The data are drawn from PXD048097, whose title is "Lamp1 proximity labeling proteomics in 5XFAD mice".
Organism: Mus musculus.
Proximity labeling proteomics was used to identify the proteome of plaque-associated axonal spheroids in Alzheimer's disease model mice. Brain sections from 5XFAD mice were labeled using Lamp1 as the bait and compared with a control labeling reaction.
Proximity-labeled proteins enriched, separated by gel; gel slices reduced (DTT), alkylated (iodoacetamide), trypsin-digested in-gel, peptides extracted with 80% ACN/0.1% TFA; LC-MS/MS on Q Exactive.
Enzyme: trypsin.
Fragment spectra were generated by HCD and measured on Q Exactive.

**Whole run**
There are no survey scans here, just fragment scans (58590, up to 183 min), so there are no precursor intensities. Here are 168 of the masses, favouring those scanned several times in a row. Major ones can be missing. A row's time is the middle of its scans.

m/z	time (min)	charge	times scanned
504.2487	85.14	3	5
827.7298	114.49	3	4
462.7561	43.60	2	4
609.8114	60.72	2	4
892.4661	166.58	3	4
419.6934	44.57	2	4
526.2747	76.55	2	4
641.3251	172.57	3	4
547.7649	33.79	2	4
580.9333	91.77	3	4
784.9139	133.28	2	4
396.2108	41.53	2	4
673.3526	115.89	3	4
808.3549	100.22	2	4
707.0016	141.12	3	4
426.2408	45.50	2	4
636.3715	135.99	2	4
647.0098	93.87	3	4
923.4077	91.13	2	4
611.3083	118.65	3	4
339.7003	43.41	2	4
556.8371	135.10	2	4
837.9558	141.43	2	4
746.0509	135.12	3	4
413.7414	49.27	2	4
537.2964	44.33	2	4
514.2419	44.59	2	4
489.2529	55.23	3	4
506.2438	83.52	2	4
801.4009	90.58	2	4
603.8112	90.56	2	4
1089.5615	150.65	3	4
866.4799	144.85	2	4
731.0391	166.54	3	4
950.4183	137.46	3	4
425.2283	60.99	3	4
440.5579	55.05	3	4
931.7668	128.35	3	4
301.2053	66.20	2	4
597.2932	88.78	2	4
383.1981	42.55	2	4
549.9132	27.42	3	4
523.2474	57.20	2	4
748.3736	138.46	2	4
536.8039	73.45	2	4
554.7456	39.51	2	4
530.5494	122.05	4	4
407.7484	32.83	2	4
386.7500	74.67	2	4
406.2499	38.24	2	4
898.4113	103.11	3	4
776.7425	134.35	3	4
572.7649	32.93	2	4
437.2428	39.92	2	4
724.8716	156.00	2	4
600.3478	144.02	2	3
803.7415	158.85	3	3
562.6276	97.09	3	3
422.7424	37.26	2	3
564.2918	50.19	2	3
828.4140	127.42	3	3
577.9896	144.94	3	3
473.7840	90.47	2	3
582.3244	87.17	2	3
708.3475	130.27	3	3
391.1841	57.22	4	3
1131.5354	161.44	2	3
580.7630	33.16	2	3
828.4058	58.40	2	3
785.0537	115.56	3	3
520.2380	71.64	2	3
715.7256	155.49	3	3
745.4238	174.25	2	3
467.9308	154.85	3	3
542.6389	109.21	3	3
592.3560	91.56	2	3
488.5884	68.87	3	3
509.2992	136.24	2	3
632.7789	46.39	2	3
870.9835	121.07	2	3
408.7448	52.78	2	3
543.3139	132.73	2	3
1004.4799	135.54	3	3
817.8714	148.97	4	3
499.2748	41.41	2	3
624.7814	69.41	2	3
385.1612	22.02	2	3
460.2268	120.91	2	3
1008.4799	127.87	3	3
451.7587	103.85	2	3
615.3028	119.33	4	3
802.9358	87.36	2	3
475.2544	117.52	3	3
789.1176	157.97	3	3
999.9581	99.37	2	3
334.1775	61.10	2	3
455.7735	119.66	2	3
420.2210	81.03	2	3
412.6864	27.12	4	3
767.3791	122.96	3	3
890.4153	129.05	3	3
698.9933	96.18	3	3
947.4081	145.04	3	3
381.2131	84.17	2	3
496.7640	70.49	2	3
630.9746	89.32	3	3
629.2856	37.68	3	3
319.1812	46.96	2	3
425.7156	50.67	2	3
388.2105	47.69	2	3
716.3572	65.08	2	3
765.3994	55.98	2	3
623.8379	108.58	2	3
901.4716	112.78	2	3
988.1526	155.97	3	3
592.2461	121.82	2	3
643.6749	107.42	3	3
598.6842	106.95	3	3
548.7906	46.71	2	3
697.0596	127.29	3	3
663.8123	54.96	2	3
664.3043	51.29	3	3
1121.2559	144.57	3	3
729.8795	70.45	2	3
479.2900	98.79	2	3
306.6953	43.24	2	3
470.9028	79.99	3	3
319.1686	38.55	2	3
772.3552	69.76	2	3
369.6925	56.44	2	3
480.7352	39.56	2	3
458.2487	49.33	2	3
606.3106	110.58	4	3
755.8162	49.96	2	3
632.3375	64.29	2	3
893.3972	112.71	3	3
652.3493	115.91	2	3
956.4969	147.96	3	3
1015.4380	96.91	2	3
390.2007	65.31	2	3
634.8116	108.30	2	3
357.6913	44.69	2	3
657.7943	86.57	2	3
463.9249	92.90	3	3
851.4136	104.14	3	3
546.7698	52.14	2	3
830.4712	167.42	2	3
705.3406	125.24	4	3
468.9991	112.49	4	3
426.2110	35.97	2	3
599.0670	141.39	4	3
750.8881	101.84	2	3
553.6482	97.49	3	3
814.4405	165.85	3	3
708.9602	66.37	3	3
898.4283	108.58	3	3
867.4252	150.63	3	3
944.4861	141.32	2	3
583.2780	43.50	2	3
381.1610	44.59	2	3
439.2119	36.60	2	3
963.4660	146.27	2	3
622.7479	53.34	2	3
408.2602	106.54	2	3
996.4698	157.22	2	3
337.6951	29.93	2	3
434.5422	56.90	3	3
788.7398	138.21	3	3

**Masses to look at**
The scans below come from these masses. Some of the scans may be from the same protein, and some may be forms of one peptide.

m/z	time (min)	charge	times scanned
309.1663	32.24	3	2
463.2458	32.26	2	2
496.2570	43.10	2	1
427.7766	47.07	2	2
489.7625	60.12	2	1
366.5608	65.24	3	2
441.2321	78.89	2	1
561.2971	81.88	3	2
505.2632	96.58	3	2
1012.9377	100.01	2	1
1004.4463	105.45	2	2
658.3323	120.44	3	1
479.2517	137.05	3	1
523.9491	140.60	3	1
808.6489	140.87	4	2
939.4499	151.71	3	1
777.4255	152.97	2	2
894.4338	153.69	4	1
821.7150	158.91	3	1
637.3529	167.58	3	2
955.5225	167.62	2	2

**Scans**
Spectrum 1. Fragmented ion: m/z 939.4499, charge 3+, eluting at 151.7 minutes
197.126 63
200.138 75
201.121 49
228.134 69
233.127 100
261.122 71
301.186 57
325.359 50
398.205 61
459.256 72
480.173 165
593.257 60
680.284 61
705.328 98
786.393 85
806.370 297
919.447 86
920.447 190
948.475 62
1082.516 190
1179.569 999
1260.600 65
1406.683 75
Likeliest peptide: AKC(triox)ELSSSVQTDINLPYLTMDASGPK
Probability: 0.35
Competing matches: other (0.65)
Ion assignments: y3 (301.19), y5 (459.26), y7 (705.33), y8 (806.37), y9 (919.45), y10 (1082.52), y11 (1179.57), y13 (1406.68), b2 (200.14), b4 (480.17), b5 (593.26), b6 (680.28), LS internal (201.12), VQ internal (228.13), PY-CO internal (233.13), PY internal (261.12)

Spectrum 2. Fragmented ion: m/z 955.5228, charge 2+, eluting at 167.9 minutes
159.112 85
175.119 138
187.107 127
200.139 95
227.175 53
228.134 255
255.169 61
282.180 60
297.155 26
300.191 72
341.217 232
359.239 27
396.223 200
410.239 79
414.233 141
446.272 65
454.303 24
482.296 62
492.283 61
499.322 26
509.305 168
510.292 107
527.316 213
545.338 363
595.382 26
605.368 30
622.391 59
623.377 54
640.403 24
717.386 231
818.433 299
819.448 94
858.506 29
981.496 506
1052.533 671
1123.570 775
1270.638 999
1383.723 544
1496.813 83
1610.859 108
Likeliest peptide: SVINLLFAAYTGDVSALR
Probability: 0.99
Ion assignments: y1 (175.12), y3 (359.24), y4 (446.27), y5 (545.34), y7 (717.39), y8 (818.43), y9 (981.50), y10 (1052.53), y11 (1123.57), y12 (1270.64), y13 (1383.72), y14 (1496.81), y15 (1610.86), b2 (187.11), b3 (300.19), b4 (414.23), b5 (527.32), b6 (640.40), b8 (858.51), b3-H2O (282.18), b4-H2O (396.22), b5-H2O (509.31), b5-NH3 (510.29), b6-H2O (622.39), b6-NH3 (623.38), a2 (159.11), a5 (499.32), IN-CO internal (200.14), LL internal (227.18), IN internal (228.13), INL internal (341.22), INLL internal (454.30)

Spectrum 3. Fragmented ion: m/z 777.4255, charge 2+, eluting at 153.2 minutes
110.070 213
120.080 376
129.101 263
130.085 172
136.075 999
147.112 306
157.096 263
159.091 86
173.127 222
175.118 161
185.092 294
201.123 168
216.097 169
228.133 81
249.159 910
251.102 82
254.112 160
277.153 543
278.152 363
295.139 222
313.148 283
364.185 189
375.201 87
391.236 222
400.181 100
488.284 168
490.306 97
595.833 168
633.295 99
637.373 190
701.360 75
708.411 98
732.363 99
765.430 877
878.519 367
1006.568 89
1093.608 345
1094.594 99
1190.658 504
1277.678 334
Likeliest peptide: LYSPSQIGAFVLMK
Probability: 0.99
Ion assignments: y1 (147.11), y2 (278.15), y3 (391.24), y4 (490.31), y5 (637.37), y6 (708.41), y7 (765.43), y8 (878.52), y9 (1006.57), y10 (1093.61), y11 (1190.66), y11++ (595.83), y12 (1277.68), b2 (277.15), b3 (364.19), y1-H2O (129.10), y1-NH3 (130.09), a2 (249.16), SP-CO internal (157.10), SP internal (185.09), SQ internal (216.10), YS internal (251.10), PSQ-H2O internal (295.14), PSQ internal (313.15), GAFV internal (375.20), SPSQ internal (400.18), immonium F (120.08), immonium Y (136.08)

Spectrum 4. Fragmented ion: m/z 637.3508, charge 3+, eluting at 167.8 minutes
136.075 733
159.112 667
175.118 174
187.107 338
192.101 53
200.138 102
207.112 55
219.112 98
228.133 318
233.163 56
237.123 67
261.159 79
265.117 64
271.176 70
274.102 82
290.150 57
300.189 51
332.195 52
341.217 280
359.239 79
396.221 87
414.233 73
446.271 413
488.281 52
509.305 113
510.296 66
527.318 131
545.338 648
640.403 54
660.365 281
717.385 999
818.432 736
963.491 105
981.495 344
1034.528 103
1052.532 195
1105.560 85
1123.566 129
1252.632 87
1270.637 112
Same neutral mass as scan 2, in a different charge state and at about the same time. Recurring here: that scan's y4, y5, y7, y8, y9, y10, y11 and y12.
Likeliest peptide: SVINLLFAAYTGDVSALR
Probability: 0.99
Ion assignments: y1 (175.12), y3 (359.24), y4 (446.27), y5 (545.34), y6 (660.37), y7 (717.39), y8 (818.43), y9 (981.50), y10 (1052.53), y11 (1123.57), y12 (1270.64), b2 (187.11), b3 (300.19), b4 (414.23), b5 (527.32), b6 (640.40), y2-NH3 (271.18), y9-H2O (963.49), y10-H2O (1034.53), y11-H2O (1105.56), y12-H2O (1252.63), b4-H2O (396.22), b5-H2O (509.31), a2 (159.11), IN-CO internal (200.14), FA internal (219.11), IN internal (228.13), LF-CO internal (233.16), YT-CO internal (237.12), LF internal (261.16), YT internal (265.12), TGD internal (274.10), FAA internal (290.15), LFA internal (332.20), INL internal (341.22), NLLF internal (488.28), immonium Y (136.08)

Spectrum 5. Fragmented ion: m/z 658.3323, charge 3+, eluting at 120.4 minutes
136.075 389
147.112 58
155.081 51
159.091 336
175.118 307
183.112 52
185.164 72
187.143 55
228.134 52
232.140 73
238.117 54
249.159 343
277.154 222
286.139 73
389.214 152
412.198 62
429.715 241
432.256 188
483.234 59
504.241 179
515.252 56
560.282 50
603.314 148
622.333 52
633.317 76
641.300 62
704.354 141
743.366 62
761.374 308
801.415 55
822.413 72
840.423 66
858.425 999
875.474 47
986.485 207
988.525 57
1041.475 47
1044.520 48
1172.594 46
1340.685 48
Likeliest peptide: YLVGAEPAWGAPGTVDVDR
Probability: 0.99
Ion assignments: y1 (175.12), y3 (389.21), y4 (504.24), y5 (603.31), y6 (704.35), y7 (761.37), y8 (858.43), y8++ (429.72), y10 (986.49), y13 (1340.69), b2 (277.15), b6 (633.32), b8 (801.42), b10 (1044.52), y7-H2O (743.37), y8-H2O (840.42), a2 (249.16), PG internal (155.08), VGA internal (228.13), PAWG internal (412.20), PAWGA internal (483.23), immonium Y (136.08), immonium W (159.09)

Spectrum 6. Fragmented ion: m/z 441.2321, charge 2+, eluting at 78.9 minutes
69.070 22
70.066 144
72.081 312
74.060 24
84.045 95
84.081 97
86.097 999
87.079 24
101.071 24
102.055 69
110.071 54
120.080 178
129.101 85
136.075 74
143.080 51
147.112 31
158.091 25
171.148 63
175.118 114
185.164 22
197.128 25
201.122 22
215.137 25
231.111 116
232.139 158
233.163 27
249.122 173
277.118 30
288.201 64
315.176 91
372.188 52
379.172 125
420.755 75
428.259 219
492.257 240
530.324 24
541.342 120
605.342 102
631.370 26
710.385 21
Likeliest peptide: EFILM(ox)GR
Probability: 0.99
Ion assignments: y1 (175.12), y2 (232.14), y3 (379.17), y4 (492.26), y5 (605.34), b2 (277.12), y1-NH3 (158.09), y3-CH4SO (315.18), y4-CH4SO (428.26), y5-CH4SO (541.34), b3-H2O (372.19), a1 (102.06), a2 (249.12), immonium E-H2O (84.05), immonium L/I (86.10), immonium F (120.08)

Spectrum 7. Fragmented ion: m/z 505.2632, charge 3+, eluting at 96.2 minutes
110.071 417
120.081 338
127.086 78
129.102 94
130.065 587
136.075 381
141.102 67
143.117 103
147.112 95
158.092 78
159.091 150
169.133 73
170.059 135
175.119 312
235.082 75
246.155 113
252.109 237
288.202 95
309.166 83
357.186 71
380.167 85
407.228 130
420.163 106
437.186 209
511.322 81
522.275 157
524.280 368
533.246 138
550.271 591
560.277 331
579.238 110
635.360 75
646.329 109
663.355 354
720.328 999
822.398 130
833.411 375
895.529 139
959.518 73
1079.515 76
Likeliest peptide: VPLEELC(cam)LH(ox)IM(ox)K
Probability: 0.40
Competing matches: other (0.60)
Ion assignments: y1 (147.11), y3 (407.23), y4 (560.28), y6 (833.41), y1-H2O (129.10), a2 (169.13), immonium H (110.07)

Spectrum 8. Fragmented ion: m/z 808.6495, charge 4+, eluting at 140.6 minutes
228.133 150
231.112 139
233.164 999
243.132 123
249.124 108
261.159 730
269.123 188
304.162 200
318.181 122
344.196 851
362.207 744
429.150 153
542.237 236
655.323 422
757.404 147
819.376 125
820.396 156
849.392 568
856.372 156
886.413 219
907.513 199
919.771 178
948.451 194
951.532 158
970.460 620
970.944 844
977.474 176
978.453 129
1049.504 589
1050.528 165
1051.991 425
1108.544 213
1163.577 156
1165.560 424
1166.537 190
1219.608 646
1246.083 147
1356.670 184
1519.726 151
Likeliest peptide: IFTLPGNC(cam)LIYPAHDYHGLTVSTVEEER
Probability: 0.99
Ion assignments: y2 (304.16), y7 (849.39), y8 (948.45), y9 (1049.50), y11 (1219.61), y12 (1356.67), y13 (1519.73), y15++ (886.41), y17++ (970.46), y18++ (1051.99), y19++ (1108.54), y24+++ (919.77), b2 (261.16), b3 (362.21), b3-H2O (344.20), a2 (233.16), FT-H2O internal (231.11), FT internal (249.12), PGN internal (269.12), PGNC(cam)L internal (542.24), PGNC(cam)LI internal (655.32)

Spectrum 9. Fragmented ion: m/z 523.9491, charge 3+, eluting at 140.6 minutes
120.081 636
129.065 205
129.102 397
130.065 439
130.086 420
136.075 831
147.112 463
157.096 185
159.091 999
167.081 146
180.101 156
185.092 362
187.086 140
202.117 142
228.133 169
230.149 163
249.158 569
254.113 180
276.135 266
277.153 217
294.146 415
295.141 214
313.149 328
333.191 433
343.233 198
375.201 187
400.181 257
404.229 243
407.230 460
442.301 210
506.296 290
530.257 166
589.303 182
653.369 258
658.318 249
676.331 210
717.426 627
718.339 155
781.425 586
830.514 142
Relative to scan 3, the neutral mass is about 15.99 Da heavier. Recurring here: scan 3's b2 and y1. Shifted by that mass: scan 3's y2 to 294.15, y3 to 407.23, y4 to 506.30, y5 to 653.37, y7 to 781.43.
Likeliest peptide: LYSPSQIGAFVLM(ox)K
Probability: 0.99
Ion assignments: y1 (147.11), y2 (294.15), y3 (407.23), y4 (506.30), y5 (653.37), y7 (781.43), b2 (277.15), b6 (676.33), y1-H2O (129.10), y1-NH3 (130.09), y2-CH4SO (230.15), y2-H2O (276.14), y3-CH4SO (343.23), y4-CH4SO (442.30), y7-CH4SO (717.43), y8-CH4SO (830.51), b5-H2O (530.26), b6-H2O (658.32), a2 (249.16), GA internal (129.07), SP-CO internal (157.10), SP-H2O internal (167.08), SP internal (185.09), PSQ-H2O internal (295.14), PSQ internal (313.15), GAFV internal (375.20), SPSQ internal (400.18), immonium F (120.08), immonium Y (136.08)

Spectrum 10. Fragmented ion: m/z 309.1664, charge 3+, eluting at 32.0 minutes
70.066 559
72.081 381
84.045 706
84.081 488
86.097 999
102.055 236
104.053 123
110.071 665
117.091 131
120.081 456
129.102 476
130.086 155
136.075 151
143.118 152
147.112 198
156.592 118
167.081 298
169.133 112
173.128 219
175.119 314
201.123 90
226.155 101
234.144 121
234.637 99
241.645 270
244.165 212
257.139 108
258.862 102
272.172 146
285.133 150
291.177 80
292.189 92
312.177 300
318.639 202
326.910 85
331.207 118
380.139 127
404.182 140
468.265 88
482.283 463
Likeliest peptide: ENTVGLHR
Probability: 0.95
Ion assignments: y1 (175.12), y2 (312.18), y2++ (156.59), y4 (482.28), y4++ (241.65), y5++ (291.18), a1 (102.06), immonium V (72.08), immonium E-H2O (84.05), immonium L/I (86.10), immonium H (110.07)

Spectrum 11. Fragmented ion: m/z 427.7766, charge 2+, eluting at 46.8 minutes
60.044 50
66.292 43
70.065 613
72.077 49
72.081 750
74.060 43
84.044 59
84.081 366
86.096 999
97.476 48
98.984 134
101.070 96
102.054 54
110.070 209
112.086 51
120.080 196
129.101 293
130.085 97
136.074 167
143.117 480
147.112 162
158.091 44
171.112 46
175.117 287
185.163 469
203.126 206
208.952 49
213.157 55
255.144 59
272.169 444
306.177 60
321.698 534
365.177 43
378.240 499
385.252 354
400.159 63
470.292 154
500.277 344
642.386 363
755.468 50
Likeliest peptide: VKEILPR
Probability: 0.80
Competing matches: other (0.20)
Ion assignments: y1 (175.12), y2 (272.17), y3 (385.25), y6 (755.47), y6++ (378.24), b4 (470.29), y1-NH3 (158.09), y2-NH3 (255.14), immonium P (70.07), immonium V (72.08), immonium E-H2O (84.04), immonium K-NH3 (84.08), immonium L/I (86.10), immonium E (102.05), immonium R-NH3 (112.09)

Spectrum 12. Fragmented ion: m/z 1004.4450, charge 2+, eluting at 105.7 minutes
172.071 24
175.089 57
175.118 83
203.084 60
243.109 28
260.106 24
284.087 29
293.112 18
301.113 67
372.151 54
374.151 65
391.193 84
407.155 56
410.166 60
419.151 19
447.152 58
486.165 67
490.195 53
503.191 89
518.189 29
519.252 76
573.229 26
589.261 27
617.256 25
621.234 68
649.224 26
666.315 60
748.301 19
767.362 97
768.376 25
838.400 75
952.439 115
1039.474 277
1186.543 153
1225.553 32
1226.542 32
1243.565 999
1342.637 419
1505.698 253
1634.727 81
Likeliest peptide: MAGNEYVGFSNATFQSER
Probability: 0.99
Ion assignments: y1 (175.12), y3 (391.19), y4 (519.25), y5 (666.32), y6 (767.36), y7 (838.40), y8 (952.44), y9 (1039.47), y10 (1186.54), y11 (1243.57), y12 (1342.64), y13 (1505.70), y14 (1634.73), b2 (203.08), b3 (260.11), b4 (374.15), b5 (503.19), y11-H2O (1225.55), y11-NH3 (1226.54), b5-NH3 (486.17), b6-NH3 (649.22), b7-NH3 (748.30), a2 (175.09), GN internal (172.07), AGN internal (243.11), EY internal (293.11), GNE internal (301.11), AGNE internal (372.15), NEY internal (407.16)

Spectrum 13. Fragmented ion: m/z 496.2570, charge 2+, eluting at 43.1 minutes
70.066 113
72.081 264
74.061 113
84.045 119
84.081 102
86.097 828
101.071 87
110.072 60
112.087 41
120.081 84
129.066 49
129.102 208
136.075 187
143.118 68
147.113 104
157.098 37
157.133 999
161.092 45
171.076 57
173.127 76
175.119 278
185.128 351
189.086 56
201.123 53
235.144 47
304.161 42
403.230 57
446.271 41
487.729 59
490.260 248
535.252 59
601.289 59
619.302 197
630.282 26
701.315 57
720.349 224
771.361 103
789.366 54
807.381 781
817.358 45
Likeliest peptide: ALSTESVER
Probability: 0.99
Ion assignments: y1 (175.12), y2 (304.16), y3 (403.23), y4 (490.26), y5 (619.30), y6 (720.35), y7 (807.38), b2 (185.13), y5-H2O (601.29), y7-H2O (789.37), a2 (157.13), ST-CO internal (161.09), ST-H2O internal (171.08), LS-CO internal (173.13), ST internal (189.09), LS internal (201.12), immonium V (72.08), immonium T (74.06), immonium E-H2O (84.05), immonium L/I (86.10), immonium R-NH3 (112.09)

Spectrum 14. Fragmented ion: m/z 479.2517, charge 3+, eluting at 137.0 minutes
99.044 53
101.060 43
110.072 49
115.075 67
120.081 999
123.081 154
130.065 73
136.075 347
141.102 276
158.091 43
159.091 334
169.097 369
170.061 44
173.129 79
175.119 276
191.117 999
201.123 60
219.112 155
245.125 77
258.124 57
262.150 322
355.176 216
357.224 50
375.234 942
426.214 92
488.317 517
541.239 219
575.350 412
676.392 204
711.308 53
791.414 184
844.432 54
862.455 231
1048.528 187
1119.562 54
Likeliest peptide: no confident match

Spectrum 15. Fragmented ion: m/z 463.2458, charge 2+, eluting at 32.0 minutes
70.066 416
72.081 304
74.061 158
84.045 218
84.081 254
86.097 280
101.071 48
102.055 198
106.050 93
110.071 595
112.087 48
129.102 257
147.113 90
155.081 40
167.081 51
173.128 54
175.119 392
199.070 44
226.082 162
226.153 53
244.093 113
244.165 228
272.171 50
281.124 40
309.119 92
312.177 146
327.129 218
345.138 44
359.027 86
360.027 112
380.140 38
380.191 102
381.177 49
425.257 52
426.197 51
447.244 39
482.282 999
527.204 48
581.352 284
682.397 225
Same neutral mass as scan 10, in a different charge state and at about the same time. The peaks in common include scan 10's y1, y2 and y4.
Likeliest peptide: ENTVGLHR
Probability: 0.99
Ion assignments: y1 (175.12), y2 (312.18), y3 (425.26), y4 (482.28), y5 (581.35), y6 (682.40), b2 (244.09), b3 (345.14), b2-H2O (226.08), b3-H2O (327.13), b4-H2O (426.20), a1 (102.06), immonium V (72.08), immonium T (74.06), immonium E-H2O (84.05), immonium L/I (86.10), immonium H (110.07), immonium R-NH3 (112.09)

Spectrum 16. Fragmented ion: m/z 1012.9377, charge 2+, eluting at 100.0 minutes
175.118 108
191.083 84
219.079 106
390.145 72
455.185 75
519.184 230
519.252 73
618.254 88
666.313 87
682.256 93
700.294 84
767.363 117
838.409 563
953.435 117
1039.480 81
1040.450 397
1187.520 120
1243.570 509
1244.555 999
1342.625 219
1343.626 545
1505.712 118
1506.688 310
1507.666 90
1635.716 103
Relative to scan 12, this peptide measures about 16.99 Da heavier. Shared peaks include that scan's y1, y4, y5, y6 and y7.
Likeliest peptide: M(ox)AGNEYVGFSN(deam)ATFQSER
Probability: 0.99
Ion assignments: y1 (175.12), y4 (519.25), y5 (666.31), y6 (767.36), y7 (838.41), y8 (953.44), y9 (1040.45), y10 (1187.52), y11 (1244.56), y12 (1343.63), y13 (1506.69), y14 (1635.72), b2 (219.08), b4 (390.15), b5 (519.18), b6 (682.26), b5-CH4SO (455.19), b6-CH4SO (618.25), a2 (191.08)

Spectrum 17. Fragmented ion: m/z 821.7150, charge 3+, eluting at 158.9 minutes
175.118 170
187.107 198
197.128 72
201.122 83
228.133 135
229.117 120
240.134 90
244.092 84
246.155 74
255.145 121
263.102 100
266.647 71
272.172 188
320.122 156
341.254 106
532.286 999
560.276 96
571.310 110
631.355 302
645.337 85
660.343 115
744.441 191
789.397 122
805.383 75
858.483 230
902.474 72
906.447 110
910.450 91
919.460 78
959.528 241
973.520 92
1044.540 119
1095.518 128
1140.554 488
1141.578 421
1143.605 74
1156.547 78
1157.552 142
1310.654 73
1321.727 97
Likeliest peptide: SRC(cam)SSIGVQDSEFPDHQPYPR as its M+1 isotope
Probability: 0.85
Competing matches: other (0.15)
Ion assignments: y1 (175.12), y2 (272.17), y4 (532.29), y4++ (266.65), y5 (660.34), y9 (1156.55), y2-NH3 (255.15), y9 isotope (1157.55)

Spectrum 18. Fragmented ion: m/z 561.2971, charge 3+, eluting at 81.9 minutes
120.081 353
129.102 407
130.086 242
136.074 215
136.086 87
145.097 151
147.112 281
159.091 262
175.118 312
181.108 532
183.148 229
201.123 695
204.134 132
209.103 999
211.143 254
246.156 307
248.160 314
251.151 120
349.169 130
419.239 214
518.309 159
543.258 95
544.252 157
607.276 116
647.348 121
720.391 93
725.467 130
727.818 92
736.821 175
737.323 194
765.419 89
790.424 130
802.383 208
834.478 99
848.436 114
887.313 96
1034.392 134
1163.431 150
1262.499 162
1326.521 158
Likeliest peptide: TAPGSLDHITVVTADGK
Probability: 0.60
Competing matches: other (0.40)
Ion assignments: y1 (147.11), y2 (204.13), y8 (790.42), y1-H2O (129.10), y1-NH3 (130.09), a2 (145.10)

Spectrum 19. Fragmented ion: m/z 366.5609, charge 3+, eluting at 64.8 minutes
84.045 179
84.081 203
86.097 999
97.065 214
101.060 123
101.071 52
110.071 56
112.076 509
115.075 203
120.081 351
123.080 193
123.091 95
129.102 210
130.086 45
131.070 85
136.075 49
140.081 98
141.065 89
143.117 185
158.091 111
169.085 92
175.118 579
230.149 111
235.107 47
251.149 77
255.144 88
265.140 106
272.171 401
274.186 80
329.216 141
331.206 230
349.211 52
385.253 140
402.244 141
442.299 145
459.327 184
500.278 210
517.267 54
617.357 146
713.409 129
Likeliest peptide: TLKVVPEGVR
Probability: 0.65
Competing matches: other (0.35)
Ion assignments: y1 (175.12), y2 (274.19), y3 (331.21), b4 (442.30), y1-NH3 (158.09), immonium E-H2O (84.05), immonium K-NH3 (84.08), immonium L/I (86.10)

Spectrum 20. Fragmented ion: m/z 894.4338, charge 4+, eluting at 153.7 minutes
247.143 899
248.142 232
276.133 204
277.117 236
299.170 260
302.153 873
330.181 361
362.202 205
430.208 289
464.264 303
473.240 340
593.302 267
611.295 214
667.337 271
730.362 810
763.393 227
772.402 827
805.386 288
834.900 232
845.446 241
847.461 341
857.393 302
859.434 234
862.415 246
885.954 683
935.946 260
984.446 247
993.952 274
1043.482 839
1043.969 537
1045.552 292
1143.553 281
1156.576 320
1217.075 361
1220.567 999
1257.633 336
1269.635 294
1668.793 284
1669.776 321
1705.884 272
Likeliest peptide: MAVQFELEDLNM(ox)RPDPEPLLTEM(ox)IHEAAFR
Probability: 0.90
Ion assignments: y4 (464.26), y5 (593.30), y6 (730.36), y10 (1220.57), y11++ (667.34), y13++ (772.40), b3 (302.15), b4 (430.21), y10-CH4SO (1156.58), y13-H2O++ (763.39), y15-CH4SO (1705.88), AVQ internal (299.17)

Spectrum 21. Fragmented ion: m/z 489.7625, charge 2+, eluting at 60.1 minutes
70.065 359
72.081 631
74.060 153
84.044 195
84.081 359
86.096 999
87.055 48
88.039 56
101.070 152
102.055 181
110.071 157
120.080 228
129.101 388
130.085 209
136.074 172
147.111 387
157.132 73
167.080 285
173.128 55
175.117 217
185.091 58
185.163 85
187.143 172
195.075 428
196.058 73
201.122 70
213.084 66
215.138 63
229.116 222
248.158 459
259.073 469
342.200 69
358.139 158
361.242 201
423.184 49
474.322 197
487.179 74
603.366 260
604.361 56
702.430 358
Likeliest peptide: EM(ox)VEIITK
Probability: 0.99
Ion assignments: y1 (147.11), y2 (248.16), y3 (361.24), y4 (474.32), y5 (603.37), y6 (702.43), y1-H2O (129.10), y1-NH3 (130.09), b2-CH4SO (213.08), b2-H2O (259.07), b3-H2O (358.14), b4-H2O (487.18), a1 (102.06), IT-CO internal (187.14), VE-CO internal (201.12), IT internal (215.14), VE internal (229.12), VEI internal (342.20), immonium V (72.08), immonium T (74.06), immonium E-H2O (84.04), immonium K-NH3 (84.08), immonium L/I (86.10)

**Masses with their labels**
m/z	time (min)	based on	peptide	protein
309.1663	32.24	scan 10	ENTVGLHR	Pmpca
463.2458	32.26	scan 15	ENTVGLHR	Pmpca
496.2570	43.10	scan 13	ALSTESVER	Pdk1
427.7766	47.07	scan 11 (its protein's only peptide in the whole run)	VKEILPR (uncertain)	Slfn1, if the peptide is right (rests on one peptide)
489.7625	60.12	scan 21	EM(ox)VEIITK	Pmpca
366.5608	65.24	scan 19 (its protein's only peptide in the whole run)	TLKVVPEGVR (uncertain)	C3 of Bos taurus, a contaminant, if the peptide is right (rests on one peptide)
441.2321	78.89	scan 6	EFILM(ox)GR	Pmpca
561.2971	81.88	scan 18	TAPGSLDHITVVTADGK (uncertain)	Mrrf, if the peptide is right
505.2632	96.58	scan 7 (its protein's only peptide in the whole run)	VPLEELC(cam)LH(ox)IM(ox)K (only a guess)	Dhx29, if the peptide is right (rests on one peptide)
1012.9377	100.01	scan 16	M(ox)AGNEYVGFSN(deam)ATFQSER	Gls
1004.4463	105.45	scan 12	MAGNEYVGFSNATFQSER	Gls
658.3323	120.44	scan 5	YLVGAEPAWGAPGTVDVDR	Pmpca
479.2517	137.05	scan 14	unknown	-
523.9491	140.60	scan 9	LYSPSQIGAFVLM(ox)K	Hspa9
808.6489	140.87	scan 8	IFTLPGNC(cam)LIYPAHDYHGLTVSTVEEER	Ethe1
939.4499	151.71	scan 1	AKC(triox)ELSSSVQTDINLPYLTMDASGPK (only a guess)	Hspa9, if the peptide is right
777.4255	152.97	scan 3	LYSPSQIGAFVLMK	Hspa9
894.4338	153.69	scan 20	MAVQFELEDLNM(ox)RPDPEPLLTEM(ox)IHEAAFR	Pmpca
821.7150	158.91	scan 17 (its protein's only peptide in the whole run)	SRC(cam)SSIGVQDSEFPDHQPYPR as its M+1 isotope	Dlgap2 (rests on one peptide)
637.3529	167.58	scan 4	SVINLLFAAYTGDVSALR	Gls
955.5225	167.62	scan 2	SVINLLFAAYTGDVSALR	Gls

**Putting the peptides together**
- Scans 2, 4, 12 and 16: 2 peptides of Glutaminase kidney isoform, mitochondrial (Gls, D3Z7P3). These scans cover residues 370-387 and 558-575 of its 674 residues.
- Scans 5, 6, 10, 15, 20 and 21: 5 peptides of Mitochondrial-processing peptidase subunit alpha (Pmpca, Q9DC61). These scans cover residues 185-222, 269-287 and 402-416 of its 524 residues.